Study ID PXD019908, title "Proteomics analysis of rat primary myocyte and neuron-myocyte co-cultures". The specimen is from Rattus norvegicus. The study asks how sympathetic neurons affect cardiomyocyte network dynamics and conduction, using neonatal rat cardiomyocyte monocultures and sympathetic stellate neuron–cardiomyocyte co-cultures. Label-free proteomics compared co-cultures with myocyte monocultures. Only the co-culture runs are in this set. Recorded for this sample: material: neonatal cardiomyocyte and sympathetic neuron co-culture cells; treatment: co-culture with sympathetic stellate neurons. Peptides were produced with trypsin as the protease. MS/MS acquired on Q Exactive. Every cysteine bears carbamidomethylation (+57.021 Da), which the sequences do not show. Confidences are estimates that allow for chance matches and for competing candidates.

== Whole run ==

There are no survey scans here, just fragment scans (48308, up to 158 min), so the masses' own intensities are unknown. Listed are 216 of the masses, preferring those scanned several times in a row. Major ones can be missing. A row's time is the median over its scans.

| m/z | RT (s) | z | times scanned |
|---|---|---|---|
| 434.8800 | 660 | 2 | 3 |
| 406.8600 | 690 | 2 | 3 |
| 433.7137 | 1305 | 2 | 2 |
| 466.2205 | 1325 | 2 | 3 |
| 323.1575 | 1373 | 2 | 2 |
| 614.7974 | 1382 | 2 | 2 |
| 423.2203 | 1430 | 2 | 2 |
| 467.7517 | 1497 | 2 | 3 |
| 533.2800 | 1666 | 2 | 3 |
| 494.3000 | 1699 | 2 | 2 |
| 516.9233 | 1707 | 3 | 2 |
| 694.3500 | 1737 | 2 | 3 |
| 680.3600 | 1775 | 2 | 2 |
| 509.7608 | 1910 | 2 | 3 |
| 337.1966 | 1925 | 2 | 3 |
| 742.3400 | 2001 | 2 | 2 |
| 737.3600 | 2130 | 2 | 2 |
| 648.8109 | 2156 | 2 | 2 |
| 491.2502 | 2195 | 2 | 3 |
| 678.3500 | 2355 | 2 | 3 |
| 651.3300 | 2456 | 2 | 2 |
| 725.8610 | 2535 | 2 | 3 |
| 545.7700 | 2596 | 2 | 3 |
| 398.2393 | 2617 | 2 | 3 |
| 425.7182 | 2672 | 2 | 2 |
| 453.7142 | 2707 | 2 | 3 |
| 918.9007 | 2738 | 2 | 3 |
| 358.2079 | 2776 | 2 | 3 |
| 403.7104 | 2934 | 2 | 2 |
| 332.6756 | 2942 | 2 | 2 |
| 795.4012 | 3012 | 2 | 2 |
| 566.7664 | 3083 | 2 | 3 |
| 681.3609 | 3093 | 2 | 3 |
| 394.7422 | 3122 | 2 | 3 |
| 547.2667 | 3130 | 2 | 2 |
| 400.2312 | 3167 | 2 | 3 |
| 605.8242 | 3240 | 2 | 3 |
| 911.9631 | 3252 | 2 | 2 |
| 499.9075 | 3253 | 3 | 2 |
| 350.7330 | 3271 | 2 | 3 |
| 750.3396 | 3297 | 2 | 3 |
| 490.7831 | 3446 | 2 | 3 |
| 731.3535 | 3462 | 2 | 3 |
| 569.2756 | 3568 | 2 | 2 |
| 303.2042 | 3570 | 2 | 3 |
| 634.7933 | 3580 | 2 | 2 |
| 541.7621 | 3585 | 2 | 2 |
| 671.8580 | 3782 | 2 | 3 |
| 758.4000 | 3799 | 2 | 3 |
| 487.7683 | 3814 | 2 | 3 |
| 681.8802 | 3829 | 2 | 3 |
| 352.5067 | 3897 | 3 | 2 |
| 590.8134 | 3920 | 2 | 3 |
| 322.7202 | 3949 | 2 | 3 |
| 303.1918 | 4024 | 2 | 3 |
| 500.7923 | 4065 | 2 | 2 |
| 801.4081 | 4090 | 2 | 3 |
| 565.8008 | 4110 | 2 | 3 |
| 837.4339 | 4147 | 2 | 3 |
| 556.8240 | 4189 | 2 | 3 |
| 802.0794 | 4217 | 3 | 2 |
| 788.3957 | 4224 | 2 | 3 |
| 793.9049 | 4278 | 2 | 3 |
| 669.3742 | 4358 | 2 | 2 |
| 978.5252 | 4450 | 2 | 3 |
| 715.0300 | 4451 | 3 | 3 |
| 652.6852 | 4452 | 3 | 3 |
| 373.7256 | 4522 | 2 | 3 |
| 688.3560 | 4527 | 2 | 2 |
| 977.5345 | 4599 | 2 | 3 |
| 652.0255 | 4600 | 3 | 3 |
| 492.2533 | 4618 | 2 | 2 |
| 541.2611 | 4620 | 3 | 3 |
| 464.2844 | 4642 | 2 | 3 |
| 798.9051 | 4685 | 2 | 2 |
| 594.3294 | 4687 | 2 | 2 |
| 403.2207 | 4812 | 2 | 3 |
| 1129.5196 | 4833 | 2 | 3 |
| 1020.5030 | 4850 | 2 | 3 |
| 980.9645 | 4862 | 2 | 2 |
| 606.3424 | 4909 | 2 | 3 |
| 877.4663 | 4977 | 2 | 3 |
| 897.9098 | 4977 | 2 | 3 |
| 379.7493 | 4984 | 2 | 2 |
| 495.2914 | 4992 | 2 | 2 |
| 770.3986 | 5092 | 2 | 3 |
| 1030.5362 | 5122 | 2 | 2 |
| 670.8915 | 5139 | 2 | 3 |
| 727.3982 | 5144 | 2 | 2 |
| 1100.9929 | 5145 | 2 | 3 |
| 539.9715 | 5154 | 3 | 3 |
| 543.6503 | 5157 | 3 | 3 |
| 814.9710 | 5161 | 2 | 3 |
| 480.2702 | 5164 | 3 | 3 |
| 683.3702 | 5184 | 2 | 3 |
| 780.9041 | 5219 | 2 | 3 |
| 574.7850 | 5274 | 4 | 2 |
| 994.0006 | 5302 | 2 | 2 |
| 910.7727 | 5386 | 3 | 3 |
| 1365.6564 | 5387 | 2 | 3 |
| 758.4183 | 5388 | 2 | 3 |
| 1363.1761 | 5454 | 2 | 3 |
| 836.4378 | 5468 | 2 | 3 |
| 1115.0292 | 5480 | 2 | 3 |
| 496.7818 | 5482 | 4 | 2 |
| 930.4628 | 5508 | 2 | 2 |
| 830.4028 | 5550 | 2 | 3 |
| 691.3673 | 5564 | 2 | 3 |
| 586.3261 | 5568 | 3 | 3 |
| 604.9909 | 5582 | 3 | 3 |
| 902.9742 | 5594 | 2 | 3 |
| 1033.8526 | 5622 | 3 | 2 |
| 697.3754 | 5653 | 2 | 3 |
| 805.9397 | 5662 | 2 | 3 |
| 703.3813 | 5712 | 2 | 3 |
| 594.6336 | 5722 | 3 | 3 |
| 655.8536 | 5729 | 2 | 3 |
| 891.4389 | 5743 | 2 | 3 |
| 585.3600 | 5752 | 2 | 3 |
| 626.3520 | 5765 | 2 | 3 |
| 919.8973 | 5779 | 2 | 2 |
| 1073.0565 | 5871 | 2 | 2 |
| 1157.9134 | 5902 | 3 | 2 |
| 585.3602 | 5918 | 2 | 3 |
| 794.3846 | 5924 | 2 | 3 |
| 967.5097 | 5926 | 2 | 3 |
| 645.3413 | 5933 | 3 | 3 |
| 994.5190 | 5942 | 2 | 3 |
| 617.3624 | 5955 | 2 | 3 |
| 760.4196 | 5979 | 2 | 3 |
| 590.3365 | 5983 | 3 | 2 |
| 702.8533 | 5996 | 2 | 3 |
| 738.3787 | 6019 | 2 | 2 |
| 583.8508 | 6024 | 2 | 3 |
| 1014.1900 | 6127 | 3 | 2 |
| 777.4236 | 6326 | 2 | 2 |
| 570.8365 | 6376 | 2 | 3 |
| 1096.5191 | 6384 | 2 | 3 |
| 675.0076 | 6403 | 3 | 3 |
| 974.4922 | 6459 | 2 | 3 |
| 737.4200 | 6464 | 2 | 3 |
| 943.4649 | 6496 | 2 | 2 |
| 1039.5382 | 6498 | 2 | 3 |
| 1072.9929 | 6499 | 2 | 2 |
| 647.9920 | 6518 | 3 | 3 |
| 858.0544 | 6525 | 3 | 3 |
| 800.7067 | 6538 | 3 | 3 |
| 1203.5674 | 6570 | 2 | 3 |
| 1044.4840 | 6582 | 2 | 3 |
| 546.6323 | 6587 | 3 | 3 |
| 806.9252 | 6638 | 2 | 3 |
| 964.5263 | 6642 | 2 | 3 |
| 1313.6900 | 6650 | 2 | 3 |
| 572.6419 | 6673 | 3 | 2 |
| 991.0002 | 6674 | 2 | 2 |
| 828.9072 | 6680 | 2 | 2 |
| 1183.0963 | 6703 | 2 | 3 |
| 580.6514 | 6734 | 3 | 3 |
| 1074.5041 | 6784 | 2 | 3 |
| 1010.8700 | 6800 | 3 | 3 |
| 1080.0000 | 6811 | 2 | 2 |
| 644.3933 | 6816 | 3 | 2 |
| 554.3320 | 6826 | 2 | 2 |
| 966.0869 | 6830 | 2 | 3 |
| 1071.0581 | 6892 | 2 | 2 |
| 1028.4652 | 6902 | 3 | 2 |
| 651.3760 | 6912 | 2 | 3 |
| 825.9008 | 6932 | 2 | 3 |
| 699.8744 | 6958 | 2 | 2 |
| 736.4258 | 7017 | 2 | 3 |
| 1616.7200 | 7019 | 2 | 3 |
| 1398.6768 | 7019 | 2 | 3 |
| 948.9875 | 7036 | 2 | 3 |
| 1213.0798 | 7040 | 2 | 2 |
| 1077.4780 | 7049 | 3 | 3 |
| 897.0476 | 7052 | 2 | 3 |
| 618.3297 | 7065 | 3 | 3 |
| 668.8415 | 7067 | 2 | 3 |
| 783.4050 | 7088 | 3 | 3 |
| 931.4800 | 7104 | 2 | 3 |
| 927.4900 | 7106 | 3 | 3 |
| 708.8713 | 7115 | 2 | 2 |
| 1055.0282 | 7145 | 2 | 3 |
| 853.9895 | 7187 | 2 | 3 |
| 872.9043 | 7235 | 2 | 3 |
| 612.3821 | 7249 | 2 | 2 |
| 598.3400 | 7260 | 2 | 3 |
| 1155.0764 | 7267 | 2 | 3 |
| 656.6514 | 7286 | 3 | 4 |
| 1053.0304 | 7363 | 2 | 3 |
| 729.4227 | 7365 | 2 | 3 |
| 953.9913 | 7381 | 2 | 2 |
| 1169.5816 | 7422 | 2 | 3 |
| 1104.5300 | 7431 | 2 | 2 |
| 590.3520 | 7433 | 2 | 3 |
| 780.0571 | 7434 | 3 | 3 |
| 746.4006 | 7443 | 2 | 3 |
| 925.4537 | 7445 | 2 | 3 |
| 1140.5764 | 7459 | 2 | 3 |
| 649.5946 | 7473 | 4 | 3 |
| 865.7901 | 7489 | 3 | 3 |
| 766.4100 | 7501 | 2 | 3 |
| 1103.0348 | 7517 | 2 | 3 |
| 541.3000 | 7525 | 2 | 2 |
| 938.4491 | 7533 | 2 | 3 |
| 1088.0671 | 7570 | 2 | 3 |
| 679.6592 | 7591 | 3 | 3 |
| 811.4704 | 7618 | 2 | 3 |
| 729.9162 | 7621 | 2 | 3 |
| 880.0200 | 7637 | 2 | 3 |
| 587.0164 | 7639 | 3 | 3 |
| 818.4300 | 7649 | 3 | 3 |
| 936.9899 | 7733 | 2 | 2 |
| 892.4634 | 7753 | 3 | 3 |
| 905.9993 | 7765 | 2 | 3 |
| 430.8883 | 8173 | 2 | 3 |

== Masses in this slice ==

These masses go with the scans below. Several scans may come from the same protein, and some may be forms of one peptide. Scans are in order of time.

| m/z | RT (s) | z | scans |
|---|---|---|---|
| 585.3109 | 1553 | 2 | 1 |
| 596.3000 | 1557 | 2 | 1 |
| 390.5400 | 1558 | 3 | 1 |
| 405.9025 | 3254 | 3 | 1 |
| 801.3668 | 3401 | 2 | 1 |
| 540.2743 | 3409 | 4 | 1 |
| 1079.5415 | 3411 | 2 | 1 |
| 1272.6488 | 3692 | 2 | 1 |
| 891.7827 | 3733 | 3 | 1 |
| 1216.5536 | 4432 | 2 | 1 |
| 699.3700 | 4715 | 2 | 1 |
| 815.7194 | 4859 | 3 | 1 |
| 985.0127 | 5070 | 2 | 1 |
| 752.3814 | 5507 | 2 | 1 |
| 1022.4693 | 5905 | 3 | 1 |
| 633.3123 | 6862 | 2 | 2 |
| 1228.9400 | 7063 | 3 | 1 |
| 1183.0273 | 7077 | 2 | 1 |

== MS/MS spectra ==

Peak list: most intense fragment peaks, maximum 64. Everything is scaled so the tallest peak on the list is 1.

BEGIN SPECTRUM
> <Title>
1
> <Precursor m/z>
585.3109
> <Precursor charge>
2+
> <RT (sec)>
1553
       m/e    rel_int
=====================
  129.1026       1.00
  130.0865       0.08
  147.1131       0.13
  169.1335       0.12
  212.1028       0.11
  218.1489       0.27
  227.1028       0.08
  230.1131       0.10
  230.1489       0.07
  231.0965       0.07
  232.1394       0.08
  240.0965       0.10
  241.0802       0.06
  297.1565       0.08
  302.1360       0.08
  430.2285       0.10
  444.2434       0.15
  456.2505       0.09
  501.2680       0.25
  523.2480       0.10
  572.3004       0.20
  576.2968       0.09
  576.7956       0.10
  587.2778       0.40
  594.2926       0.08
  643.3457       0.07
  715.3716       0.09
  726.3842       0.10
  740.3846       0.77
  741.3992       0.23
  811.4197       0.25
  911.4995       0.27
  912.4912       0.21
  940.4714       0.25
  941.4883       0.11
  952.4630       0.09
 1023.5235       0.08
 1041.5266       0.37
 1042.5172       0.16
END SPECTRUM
Sequence: KTEAPAAGPEAK (0.99)
Peak labels: 147.1131 y1, 218.1489 y2, 444.2434 y4, 501.2680 y5, 572.3004 y6, 643.3457 y7, 740.3846 y8, 811.4197 y9, 940.4714 y10, 1041.5266 y11, 230.1489 b2, 430.2285 b4, 726.3842 b8, 952.4630 b10, 1023.5235 b11, 129.1026 y1-H2O, 130.0865 y1-NH3, 576.2968 p-H2O 2+, 576.7956 p-NH3 2+, 227.1028 PE internal, 231.0965 TE internal, 297.1565 PAAG internal, 302.1360 TEA internal, 523.2480 PAAGPE internal

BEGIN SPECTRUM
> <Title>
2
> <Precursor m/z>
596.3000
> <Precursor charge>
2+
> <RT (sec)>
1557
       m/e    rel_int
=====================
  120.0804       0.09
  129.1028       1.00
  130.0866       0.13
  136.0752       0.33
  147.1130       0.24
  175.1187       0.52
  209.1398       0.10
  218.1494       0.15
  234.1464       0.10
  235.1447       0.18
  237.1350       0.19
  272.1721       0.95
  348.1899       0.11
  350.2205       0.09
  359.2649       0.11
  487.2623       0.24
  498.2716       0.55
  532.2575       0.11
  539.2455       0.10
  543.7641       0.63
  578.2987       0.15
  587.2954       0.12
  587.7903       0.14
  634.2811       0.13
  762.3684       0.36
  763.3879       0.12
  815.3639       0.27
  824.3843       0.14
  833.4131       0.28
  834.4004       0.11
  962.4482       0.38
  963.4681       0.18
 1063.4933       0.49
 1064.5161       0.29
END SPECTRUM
Against scan 1, this peptide measures about 21.98 Da heavier. Recurring here: that scan's y1 and y2. Moved by the same mass: that scan's y8 to 762.3684, y9 to 833.4131, y10 to 962.4482, y11 to 1063.4933.
Sequence: KTEAPAAGPEAK and a sodium ion in place of a proton (+21.982 Da), position not fixed by the fragments (0.90)
Peak labels: 147.1130 y1, 218.1494 y2, 762.3684 y8, 833.4131 y9, 962.4482 y10, 1063.4933 y11, 532.2575 y11 2+, 129.1028 y1-H2O, 130.0866 y1-NH3, 587.2954 p-H2O 2+, 587.7903 p-NH3 2+

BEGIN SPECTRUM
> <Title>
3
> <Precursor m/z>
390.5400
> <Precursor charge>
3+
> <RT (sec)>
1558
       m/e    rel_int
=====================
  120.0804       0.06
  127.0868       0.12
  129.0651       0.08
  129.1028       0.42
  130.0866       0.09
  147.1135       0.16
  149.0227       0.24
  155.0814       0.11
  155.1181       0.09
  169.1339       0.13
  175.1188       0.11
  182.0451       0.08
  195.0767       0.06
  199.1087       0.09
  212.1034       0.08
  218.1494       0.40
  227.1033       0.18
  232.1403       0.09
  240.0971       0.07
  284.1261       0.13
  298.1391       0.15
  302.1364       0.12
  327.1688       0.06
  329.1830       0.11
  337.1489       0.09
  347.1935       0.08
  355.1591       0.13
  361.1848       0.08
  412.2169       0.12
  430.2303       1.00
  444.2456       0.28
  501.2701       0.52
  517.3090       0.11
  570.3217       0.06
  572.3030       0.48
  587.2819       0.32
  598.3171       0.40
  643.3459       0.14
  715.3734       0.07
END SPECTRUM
The same neutral mass as scan 1, at another charge and at about the same time. Shared peaks include scan 1's b4, y1, y2, y4, y5, y6 and y7.
Sequence: KTEAPAAGPEAK (0.90)
Peak labels: 147.1135 y1, 218.1494 y2, 347.1935 y3, 444.2456 y4, 501.2701 y5, 572.3030 y6, 643.3459 y7, 430.2303 b4, 598.3171 b6, 412.2169 b9 2+, 129.1028 y1-H2O, 130.0866 y1-NH3, 329.1830 y3-H2O, 570.3217 a6, 127.0868 GP-CO internal, 129.0651 AG internal, 155.0814 GP internal, 199.1087 PE-CO internal, 227.1033 PE internal, 284.1261 GPE internal, 298.1391 EAP internal, 302.1364 TEA internal, 355.1591 AGPE internal

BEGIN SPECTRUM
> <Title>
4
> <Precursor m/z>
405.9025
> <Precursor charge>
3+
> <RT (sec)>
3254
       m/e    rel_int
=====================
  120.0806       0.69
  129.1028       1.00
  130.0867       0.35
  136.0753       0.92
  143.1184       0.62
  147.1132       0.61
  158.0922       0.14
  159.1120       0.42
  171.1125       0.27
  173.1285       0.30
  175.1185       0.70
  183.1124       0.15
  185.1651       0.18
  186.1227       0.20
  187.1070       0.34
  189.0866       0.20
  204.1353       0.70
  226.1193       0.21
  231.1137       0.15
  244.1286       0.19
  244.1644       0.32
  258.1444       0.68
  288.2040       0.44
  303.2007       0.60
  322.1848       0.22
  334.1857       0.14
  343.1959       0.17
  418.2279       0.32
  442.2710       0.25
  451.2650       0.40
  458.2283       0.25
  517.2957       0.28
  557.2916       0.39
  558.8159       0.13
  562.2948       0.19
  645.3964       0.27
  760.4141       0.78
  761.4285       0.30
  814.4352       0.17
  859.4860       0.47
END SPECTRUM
Sequence: VSGLVDKVDVGK (0.99)
Peak labels: 147.1132 y1, 204.1353 y2, 303.2007 y3, 418.2279 y4, 517.2957 y5, 645.3964 y6, 760.4141 y7, 859.4860 y8, 558.8159 y11 2+, 187.1070 b2, 244.1286 b3, 129.1028 y1-H2O, 130.0867 y1-NH3, 186.1227 y2-H2O, 226.1193 b3-H2O, 159.1120 a2, 258.1444 SGL internal, 343.1959 VDK internal

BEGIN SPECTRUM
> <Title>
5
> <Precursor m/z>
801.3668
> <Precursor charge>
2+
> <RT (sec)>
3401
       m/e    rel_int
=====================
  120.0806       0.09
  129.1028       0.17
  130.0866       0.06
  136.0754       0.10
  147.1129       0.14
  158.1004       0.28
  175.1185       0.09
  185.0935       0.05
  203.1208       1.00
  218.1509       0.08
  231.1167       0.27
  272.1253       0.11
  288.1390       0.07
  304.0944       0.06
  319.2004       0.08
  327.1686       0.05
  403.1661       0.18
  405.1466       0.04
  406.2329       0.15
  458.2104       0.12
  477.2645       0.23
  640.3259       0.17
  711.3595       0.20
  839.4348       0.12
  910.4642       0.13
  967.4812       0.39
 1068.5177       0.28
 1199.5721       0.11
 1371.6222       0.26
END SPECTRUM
Sequence: MVGDMTGAQAYASTAK (0.99)
Peak labels: 147.1129 y1, 218.1509 y2, 319.2004 y3, 406.2329 y4, 477.2645 y5, 640.3259 y6, 711.3595 y7, 839.4348 y8, 910.4642 y9, 967.4812 y10, 1068.5177 y11, 1199.5721 y12, 1371.6222 y14, 231.1167 b2, 288.1390 b3, 403.1661 b4, 129.1028 y1-H2O, 130.0866 y1-NH3, 203.1208 a2, 272.1253 VGD internal, 304.0944 GDM internal, 405.1466 GDMT internal, 136.0754 imm Y

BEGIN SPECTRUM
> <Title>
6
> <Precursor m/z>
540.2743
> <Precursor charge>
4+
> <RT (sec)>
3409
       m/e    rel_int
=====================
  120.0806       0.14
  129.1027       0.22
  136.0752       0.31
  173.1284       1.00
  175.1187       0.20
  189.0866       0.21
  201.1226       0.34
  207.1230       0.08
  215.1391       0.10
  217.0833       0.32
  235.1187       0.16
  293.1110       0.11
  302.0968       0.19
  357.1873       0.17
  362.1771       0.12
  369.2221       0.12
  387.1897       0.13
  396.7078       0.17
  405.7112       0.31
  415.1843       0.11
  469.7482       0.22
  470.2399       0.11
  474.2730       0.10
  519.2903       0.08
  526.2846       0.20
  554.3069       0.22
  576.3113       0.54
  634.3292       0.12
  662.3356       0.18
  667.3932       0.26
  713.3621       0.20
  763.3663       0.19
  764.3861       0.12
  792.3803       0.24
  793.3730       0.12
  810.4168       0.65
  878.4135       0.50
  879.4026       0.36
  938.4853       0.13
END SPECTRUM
Sequence: IKEEYEVSELGAPHGSASVR (0.90)
Peak labels: 175.1187 y1, 519.2903 y5, 576.3113 y6, 713.3621 y7, 357.1873 y7 2+, 810.4168 y8, 405.7112 y8 2+, 938.4853 y10, 469.7482 y10 2+, 526.2846 y11 2+, 634.3292 y13 2+, 792.3803 b6, 396.7078 y8-H2O 2+, 764.3861 a6, 387.1897 KEE internal, 136.0752 imm Y

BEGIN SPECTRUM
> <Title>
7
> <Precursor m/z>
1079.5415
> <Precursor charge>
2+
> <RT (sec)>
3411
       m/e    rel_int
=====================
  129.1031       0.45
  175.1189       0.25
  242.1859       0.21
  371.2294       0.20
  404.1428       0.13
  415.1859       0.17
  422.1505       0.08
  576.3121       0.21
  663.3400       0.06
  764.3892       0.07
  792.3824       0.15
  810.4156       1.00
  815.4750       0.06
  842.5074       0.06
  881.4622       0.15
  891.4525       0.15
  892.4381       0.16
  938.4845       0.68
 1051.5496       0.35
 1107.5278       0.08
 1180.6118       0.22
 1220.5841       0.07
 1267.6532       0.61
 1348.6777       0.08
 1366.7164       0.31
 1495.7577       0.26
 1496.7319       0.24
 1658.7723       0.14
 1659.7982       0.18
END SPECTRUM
The same neutral mass as scan 6, at another charge and at about the same time. Shared peaks include scan 6's b6, y1, y6, y8 and y10.
Sequence: IKEEYEVSELGAPHGSASVR (0.99)
Peak labels: 175.1189 y1, 576.3121 y6, 810.4156 y8, 881.4622 y9, 938.4845 y10, 1051.5496 y11, 1180.6118 y12, 1267.6532 y13, 1366.7164 y14, 1495.7577 y15, 242.1859 b2, 371.2294 b3, 663.3400 b5, 792.3824 b6, 891.4525 b7, 1107.5278 b9, 1348.6777 b12, 764.3892 a6

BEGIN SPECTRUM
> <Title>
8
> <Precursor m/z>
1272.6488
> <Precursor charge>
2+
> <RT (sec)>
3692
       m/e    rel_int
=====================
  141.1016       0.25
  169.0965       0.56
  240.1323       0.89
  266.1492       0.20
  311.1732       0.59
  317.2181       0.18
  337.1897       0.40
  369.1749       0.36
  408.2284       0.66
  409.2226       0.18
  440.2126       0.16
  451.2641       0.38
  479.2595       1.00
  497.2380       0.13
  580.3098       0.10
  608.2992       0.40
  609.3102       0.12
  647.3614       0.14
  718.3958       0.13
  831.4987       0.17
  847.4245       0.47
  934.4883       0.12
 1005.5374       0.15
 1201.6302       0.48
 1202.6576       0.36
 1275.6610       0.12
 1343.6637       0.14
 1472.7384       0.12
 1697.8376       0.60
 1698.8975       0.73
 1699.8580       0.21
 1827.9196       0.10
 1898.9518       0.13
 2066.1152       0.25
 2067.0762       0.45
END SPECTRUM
Sequence: APAPAAPAAEPQAEAPVASSEQSVAVK (0.99)
Peak labels: 317.2181 y3, 934.4883 y9, 1005.5374 y10, 1201.6302 y12, 1472.7384 y15, 169.0965 b2, 240.1323 b3, 337.1897 b4, 408.2284 b5, 479.2595 b6, 647.3614 b8, 718.3958 b9, 847.4245 b10, 1343.6637 b15, 1697.8376 b19, 141.1016 a2, 451.2641 a6, 266.1492 PAP internal, 311.1732 APAA internal, 369.1749 PAAE internal, 497.2380 PQAEA internal

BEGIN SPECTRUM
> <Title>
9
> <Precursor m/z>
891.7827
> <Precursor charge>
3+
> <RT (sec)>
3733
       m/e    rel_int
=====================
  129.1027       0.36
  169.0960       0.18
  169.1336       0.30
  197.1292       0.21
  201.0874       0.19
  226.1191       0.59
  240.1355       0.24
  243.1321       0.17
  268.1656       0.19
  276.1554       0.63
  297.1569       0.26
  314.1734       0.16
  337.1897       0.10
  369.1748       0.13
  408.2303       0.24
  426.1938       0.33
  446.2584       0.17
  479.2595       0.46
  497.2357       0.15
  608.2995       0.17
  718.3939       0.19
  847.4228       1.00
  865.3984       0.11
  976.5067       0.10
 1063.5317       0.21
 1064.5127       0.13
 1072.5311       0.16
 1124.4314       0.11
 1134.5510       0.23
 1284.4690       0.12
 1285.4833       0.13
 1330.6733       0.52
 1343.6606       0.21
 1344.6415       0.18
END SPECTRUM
Relative to scan 8, the neutral mass is about 129.04 Da heavier. Recurring here: that scan's b2, b3, b4, b5, b6, b9, b10 and b15. Shifted by that mass: scan 8's y3 to 446.2584 (y4 here), y9 to 1063.5317 (y10 here), y12 to 1330.6733 (y13 here).
Sequence: APAPAAPAAEPQAEAPVASSEQSVAVKE (0.99)
Peak labels: 276.1554 y2, 446.2584 y4, 976.5067 y9, 1063.5317 y10, 1134.5510 y11, 1330.6733 y13, 169.0960 b2, 240.1355 b3, 337.1897 b4, 408.2303 b5, 479.2595 b6, 718.3939 b9, 847.4228 b10, 1072.5311 b12, 1343.6606 b15, 169.1336 PV-CO internal, 197.1292 PV internal, 201.0874 AE internal, 226.1191 PQ internal, 268.1656 APV internal, 297.1569 PQA internal, 369.1748 PAAE internal, 497.2357 PQAEA internal

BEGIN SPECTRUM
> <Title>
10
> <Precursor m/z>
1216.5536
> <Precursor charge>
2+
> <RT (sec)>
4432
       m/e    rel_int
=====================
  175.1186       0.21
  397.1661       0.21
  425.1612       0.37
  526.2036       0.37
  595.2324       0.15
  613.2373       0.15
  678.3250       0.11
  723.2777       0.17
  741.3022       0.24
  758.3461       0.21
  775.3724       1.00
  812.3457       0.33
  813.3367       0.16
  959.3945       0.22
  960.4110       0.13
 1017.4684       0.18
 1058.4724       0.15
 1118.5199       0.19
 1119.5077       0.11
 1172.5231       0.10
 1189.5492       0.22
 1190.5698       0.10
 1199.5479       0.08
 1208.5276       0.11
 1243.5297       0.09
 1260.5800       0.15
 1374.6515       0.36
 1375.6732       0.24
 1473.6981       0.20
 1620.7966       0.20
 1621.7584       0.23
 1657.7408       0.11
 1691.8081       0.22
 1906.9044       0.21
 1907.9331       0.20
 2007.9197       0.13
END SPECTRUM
Sequence: (ac)-MNHTSQAFVNAATGGQPPNYER (0.99)
Peak labels: 175.1186 y1, 678.3250 y5, 775.3724 y6, 1017.4684 y9, 1118.5199 y10, 1189.5492 y11, 1260.5800 y12, 1374.6515 y13, 1473.6981 y14, 1620.7966 y15, 1691.8081 y16, 1906.9044 y18, 2007.9197 y19, 425.1612 b3, 526.2036 b4, 613.2373 b5, 741.3022 b6, 812.3457 b7, 959.3945 b8, 1058.4724 b9, 1172.5231 b10, 1243.5297 b11, 1657.7408 b16, 758.3461 y6-NH3, 595.2324 b5-H2O, 723.2777 b6-H2O, 397.1661 a3

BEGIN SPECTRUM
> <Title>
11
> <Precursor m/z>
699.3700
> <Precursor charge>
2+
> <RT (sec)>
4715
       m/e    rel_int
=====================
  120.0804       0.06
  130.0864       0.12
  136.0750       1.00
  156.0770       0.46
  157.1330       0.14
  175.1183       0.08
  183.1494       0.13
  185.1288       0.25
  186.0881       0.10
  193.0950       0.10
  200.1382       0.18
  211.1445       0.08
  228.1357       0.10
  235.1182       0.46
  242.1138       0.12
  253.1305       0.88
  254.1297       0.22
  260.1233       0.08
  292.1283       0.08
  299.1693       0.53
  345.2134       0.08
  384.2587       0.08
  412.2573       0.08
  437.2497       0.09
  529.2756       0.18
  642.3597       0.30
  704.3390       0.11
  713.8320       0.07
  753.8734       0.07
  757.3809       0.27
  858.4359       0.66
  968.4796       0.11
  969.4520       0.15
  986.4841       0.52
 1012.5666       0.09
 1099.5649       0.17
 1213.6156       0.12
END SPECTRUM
Sequence: IANLQTDLSD(-h2o)GLR (0.80) / IANLQTDLS(-h2o)DGLR (0.05)
Peak labels (best match): 175.1183 y1, 529.2756 y5, 642.3597 y6, 757.3809 y7, 858.4359 y8, 986.4841 y9, 1099.5649 y10, 1213.6156 y11, 185.1288 b2, 299.1693 b3, 412.2573 b4, 968.4796 y9-H2O, 969.4520 y9-NH3, 157.1330 a2, 384.2587 a4, 186.0881 AN internal, 200.1382 NL-CO internal, 228.1357 NL internal

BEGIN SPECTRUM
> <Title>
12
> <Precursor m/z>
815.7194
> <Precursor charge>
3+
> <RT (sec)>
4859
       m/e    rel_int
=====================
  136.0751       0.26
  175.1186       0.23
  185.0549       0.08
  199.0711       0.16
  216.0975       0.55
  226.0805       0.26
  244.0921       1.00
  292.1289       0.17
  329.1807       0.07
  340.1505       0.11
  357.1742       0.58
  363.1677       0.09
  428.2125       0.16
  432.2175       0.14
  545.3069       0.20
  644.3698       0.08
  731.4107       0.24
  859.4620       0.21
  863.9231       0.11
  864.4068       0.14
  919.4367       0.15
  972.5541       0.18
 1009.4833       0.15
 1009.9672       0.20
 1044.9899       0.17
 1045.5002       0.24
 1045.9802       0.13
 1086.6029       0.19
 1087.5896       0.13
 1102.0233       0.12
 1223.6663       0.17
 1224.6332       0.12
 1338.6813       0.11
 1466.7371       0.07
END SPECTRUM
Sequence: NELAYQMEQDHNLQSVLQER (0.99)
Peak labels: 175.1186 y1, 432.2175 y3, 545.3069 y4, 644.3698 y5, 731.4107 y6, 859.4620 y7, 972.5541 y8, 1086.6029 y9, 1223.6663 y10, 1338.6813 y11, 1466.7371 y12, 863.9231 y14 2+, 1009.4833 y16 2+, 1044.9899 y17 2+, 244.0921 b2, 357.1742 b3, 428.2125 b4, 919.4367 y15-NH3 2+, 226.0805 b2-H2O, 340.1505 b3-NH3, 216.0975 a2, 329.1807 a3, 292.1289 YQ internal, 363.1677 AYQ internal, 136.0751 imm Y, 1045.5002 y17 2+ 13C

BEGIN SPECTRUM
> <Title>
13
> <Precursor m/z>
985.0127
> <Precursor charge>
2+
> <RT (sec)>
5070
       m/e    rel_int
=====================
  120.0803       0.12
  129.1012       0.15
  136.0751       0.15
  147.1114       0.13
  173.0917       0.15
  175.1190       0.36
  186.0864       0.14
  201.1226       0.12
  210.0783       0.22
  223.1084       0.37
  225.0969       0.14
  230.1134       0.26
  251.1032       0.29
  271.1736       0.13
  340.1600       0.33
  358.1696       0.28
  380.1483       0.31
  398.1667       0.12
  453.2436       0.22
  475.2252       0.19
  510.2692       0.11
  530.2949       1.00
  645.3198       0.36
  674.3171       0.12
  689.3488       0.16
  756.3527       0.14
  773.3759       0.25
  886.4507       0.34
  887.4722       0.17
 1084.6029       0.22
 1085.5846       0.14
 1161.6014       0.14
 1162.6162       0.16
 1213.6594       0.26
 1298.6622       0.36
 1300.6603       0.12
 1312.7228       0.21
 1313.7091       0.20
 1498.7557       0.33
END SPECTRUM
Sequence: TAGAGIGEVEVVIQDPTGQK (0.99)
Peak labels: 147.1114 y1, 530.2949 y5, 645.3198 y6, 773.3759 y7, 886.4507 y8, 1084.6029 y10, 1213.6594 y11, 1312.7228 y12, 1498.7557 y14, 173.0917 b2, 230.1134 b3, 358.1696 b5, 129.1012 y1-H2O, 756.3527 y7-NH3, 340.1600 b5-H2O, 453.2436 b6-H2O, 510.2692 b7-H2O, 186.0864 GQ internal

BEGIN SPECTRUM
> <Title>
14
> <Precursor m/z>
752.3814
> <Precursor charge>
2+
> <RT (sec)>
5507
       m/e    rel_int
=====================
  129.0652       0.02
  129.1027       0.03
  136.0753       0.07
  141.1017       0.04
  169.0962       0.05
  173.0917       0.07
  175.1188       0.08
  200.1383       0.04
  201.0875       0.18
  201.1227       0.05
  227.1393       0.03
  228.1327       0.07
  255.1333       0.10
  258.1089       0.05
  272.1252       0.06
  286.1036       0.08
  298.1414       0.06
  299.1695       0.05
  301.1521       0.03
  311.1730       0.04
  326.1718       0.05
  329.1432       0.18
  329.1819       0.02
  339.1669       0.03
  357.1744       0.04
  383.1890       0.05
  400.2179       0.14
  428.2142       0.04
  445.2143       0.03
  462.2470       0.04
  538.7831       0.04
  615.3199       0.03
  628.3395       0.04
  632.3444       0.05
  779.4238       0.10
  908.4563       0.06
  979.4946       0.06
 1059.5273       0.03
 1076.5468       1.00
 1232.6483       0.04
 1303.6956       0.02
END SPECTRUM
Sequence: AEAGVPAEFGIWTR (0.99)
Peak labels: 175.1188 y1, 462.2470 y3, 632.3444 y5, 779.4238 y6, 908.4563 y7, 979.4946 y8, 1076.5468 y9, 538.7831 y9 2+, 1232.6483 y11, 1303.6956 y12, 201.0875 b2, 272.1252 b3, 329.1432 b4, 428.2142 b5, 445.2143 y3-NH3, 615.3199 y5-NH3, 1059.5273 y9-NH3, 173.0917 a2, 301.1521 a4, 400.2179 a5, 129.0652 AG internal, 141.1017 PA-CO internal, 169.0962 PA internal, 228.1327 AGV internal, 258.1089 EAG internal, 298.1414 PAE internal, 357.1744 EAGV internal

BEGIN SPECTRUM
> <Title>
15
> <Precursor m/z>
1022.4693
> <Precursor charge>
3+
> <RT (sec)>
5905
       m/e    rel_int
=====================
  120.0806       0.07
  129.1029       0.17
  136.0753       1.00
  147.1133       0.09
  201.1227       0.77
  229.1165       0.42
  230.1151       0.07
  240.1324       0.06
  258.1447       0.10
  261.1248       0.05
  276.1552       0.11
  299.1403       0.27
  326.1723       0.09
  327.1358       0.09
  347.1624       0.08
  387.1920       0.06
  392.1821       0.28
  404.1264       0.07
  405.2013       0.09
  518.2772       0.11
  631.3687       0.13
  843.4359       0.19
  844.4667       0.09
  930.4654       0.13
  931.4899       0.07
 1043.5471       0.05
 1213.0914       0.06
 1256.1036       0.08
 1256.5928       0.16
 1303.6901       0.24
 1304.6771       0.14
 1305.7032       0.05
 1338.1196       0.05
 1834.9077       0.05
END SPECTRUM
Sequence: DIYYSSMEEICGGEKPYLSPDILEEK (0.99)
Peak labels: 147.1133 y1, 276.1552 y2, 405.2013 y3, 518.2772 y4, 631.3687 y5, 843.4359 y7, 930.4654 y8, 1043.5471 y9, 1303.6901 y11, 1834.9077 y16, 1256.1036 y22 2+, 229.1165 b2, 392.1821 b3, 129.1029 y1-H2O, 258.1447 y2-H2O, 387.1920 y3-H2O, 201.1227 a2, 261.1248 PY internal, 299.1403 YY-CO internal, 326.1723 PDI internal, 327.1358 YY internal, 404.1264 CGGE internal, 136.0753 imm Y

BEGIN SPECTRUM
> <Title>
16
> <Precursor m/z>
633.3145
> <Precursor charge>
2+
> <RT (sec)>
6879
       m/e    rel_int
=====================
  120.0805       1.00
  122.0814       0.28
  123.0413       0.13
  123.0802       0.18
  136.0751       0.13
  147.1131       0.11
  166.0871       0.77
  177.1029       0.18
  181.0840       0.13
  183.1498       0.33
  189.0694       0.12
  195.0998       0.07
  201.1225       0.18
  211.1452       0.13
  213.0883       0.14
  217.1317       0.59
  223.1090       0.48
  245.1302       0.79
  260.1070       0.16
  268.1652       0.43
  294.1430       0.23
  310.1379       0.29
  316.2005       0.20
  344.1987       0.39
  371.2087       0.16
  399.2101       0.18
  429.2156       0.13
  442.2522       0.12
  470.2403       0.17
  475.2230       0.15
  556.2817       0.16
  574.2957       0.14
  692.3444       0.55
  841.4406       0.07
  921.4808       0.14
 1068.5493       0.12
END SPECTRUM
Sequence: ETPFVPIGMAGF (0.99)
Peak labels: 166.0871 y1, 223.1090 y2, 294.1430 y3, 692.3444 y7, 475.2230 b4, 574.2957 b5, 841.4406 b8, 213.0883 b2-H2O, 310.1379 b3-H2O, 556.2817 b5-H2O, 183.1498 PI-CO internal, 189.0694 GM internal, 211.1452 PI internal, 245.1302 PF internal, 260.1070 GMA internal, 268.1652 PIG internal, 344.1987 PFV internal, 399.2101 PIGM internal, 120.0805 imm F

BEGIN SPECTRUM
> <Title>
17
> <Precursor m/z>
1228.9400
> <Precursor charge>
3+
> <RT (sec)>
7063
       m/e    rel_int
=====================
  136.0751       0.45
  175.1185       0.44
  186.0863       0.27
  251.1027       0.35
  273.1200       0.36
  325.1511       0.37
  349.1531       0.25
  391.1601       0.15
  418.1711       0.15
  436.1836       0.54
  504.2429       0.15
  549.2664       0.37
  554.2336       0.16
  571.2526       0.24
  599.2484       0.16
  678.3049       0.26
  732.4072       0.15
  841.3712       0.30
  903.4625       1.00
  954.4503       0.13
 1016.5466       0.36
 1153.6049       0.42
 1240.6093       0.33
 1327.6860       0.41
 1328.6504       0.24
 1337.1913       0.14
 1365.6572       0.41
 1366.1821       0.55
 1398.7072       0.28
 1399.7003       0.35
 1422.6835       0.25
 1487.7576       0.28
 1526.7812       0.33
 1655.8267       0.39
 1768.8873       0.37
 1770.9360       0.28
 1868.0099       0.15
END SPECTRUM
Sequence: YSGQYLELGGAIDSGAAYVLEQASSHIGNSTQAAVR isolated at M+1 (0.90)
Peak labels: 175.1185 y1, 732.4072 y7, 903.4625 y9, 1016.5466 y10, 1153.6049 y11, 1327.6860 y13, 1398.7072 y14, 1526.7812 y15, 1655.8267 y16, 1768.8873 y17, 1365.6572 y28 2+, 251.1027 b2, 436.1836 b4, 599.2484 b5, 841.3712 b7, 954.4503 b8, 1328.6504 y27-NH3 2+, 418.1711 b4-H2O, 571.2526 a5, 186.0863 GQ internal, 273.1200 SGQ internal, 349.1531 GQY internal, 136.0751 imm Y, 1399.7003 y14 13C

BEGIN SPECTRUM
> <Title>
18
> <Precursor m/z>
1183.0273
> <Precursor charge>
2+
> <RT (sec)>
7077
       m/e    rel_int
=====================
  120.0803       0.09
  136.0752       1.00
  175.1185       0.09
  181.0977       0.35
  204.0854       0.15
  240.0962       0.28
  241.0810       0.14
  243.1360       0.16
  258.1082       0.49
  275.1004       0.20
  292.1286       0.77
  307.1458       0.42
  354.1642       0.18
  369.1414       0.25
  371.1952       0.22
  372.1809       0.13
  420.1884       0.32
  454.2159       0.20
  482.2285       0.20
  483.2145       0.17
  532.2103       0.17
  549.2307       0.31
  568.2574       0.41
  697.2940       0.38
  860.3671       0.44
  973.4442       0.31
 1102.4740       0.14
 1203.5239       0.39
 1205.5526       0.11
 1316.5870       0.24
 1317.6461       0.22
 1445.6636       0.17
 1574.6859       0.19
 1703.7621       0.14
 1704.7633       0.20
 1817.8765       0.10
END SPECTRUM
Sequence: YQQELEEEITELYENFCK (0.99)
Peak labels: 307.1458 y2, 454.2159 y3, 568.2574 y4, 697.2940 y5, 860.3671 y6, 973.4442 y7, 1102.4740 y8, 1203.5239 y9, 1445.6636 y11, 1574.6859 y12, 1703.7621 y13, 292.1286 b2, 420.1884 b3, 549.2307 b4, 275.1004 b2-NH3, 532.2103 b4-NH3, 240.0962 QE-H2O internal, 243.1360 EL internal, 258.1082 QE internal, 371.1952 QEL internal, 120.0803 imm F, 136.0752 imm Y, 1704.7633 y13 13C

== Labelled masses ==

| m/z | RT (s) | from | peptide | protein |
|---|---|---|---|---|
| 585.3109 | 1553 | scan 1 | KTEAPAAGPEAK | Basp1 |
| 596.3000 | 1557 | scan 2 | KTEAPAAGPEAK, carrying a sodium ion in place of a proton (+21.982 Da) at an undetermined site | Basp1 |
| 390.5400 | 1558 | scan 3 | KTEAPAAGPEAK | Basp1 |
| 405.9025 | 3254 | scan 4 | VSGLVDKVDVGK | Flna |
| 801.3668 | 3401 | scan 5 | MVGDMTGAQAYASTAK | ifitm3 |
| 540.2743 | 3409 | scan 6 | IKEEYEVSELGAPHGSASVR | ifitm3 |
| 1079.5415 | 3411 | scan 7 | IKEEYEVSELGAPHGSASVR | ifitm3 |
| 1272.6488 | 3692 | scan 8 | APAPAAPAAEPQAEAPVASSEQSVAVK | Basp1 |
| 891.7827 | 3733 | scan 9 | APAPAAPAAEPQAEAPVASSEQSVAVKE | Basp1 |
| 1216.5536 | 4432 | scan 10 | (ac)-MNHTSQAFVNAATGGQPPNYER | ifitm3 |
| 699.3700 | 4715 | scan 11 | IANLQTDLSD(-h2o)GLR (site uncertain) | Flna |
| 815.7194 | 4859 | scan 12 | NELAYQMEQDHNLQSVLQER | Dhx9 |
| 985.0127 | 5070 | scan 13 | TAGAGIGEVEVVIQDPTGQK | Flna |
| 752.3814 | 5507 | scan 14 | AEAGVPAEFGIWTR | Flna |
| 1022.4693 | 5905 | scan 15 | DIYYSSMEEICGGEKPYLSPDILEEK | Atl3 |
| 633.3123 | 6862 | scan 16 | ETPFVPIGMAGF | Higd1a |
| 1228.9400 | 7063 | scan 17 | YSGQYLELGGAIDSGAAYVLEQASSHIGNSTQAAVR isolated at M+1 | Atl3 |
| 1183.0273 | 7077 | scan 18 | YQQELEEEITELYENFCK | Atl3 |

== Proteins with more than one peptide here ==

- Scans 1, 2, 3, 8 and 9: 3 peptides of Brain acid soluble protein 1 (Basp1, Q05175). These scans cover residues 146-157 and 193-220 of its 220 residues.
- Scans 4, 11, 13 and 14: 4 peptides of Filamin A (Flna, A0A8I5ZV49). These scans cover residues 64-76, 408-427, 976-987 and 2251-2264 of its 2647 residues.
- Scans 5, 6, 7 and 10: 3 peptides of Interferon-induced transmembrane protein 3 (ifitm3, P26376). These scans cover residues 1-42 and 89-104 of its 137 residues.
- Scans 15, 17 and 18: 3 peptides of Atlastin-3 (Atl3, Q0ZHH6). These scans cover residues 361-386, 413-430 and 492-527 of its 541 residues.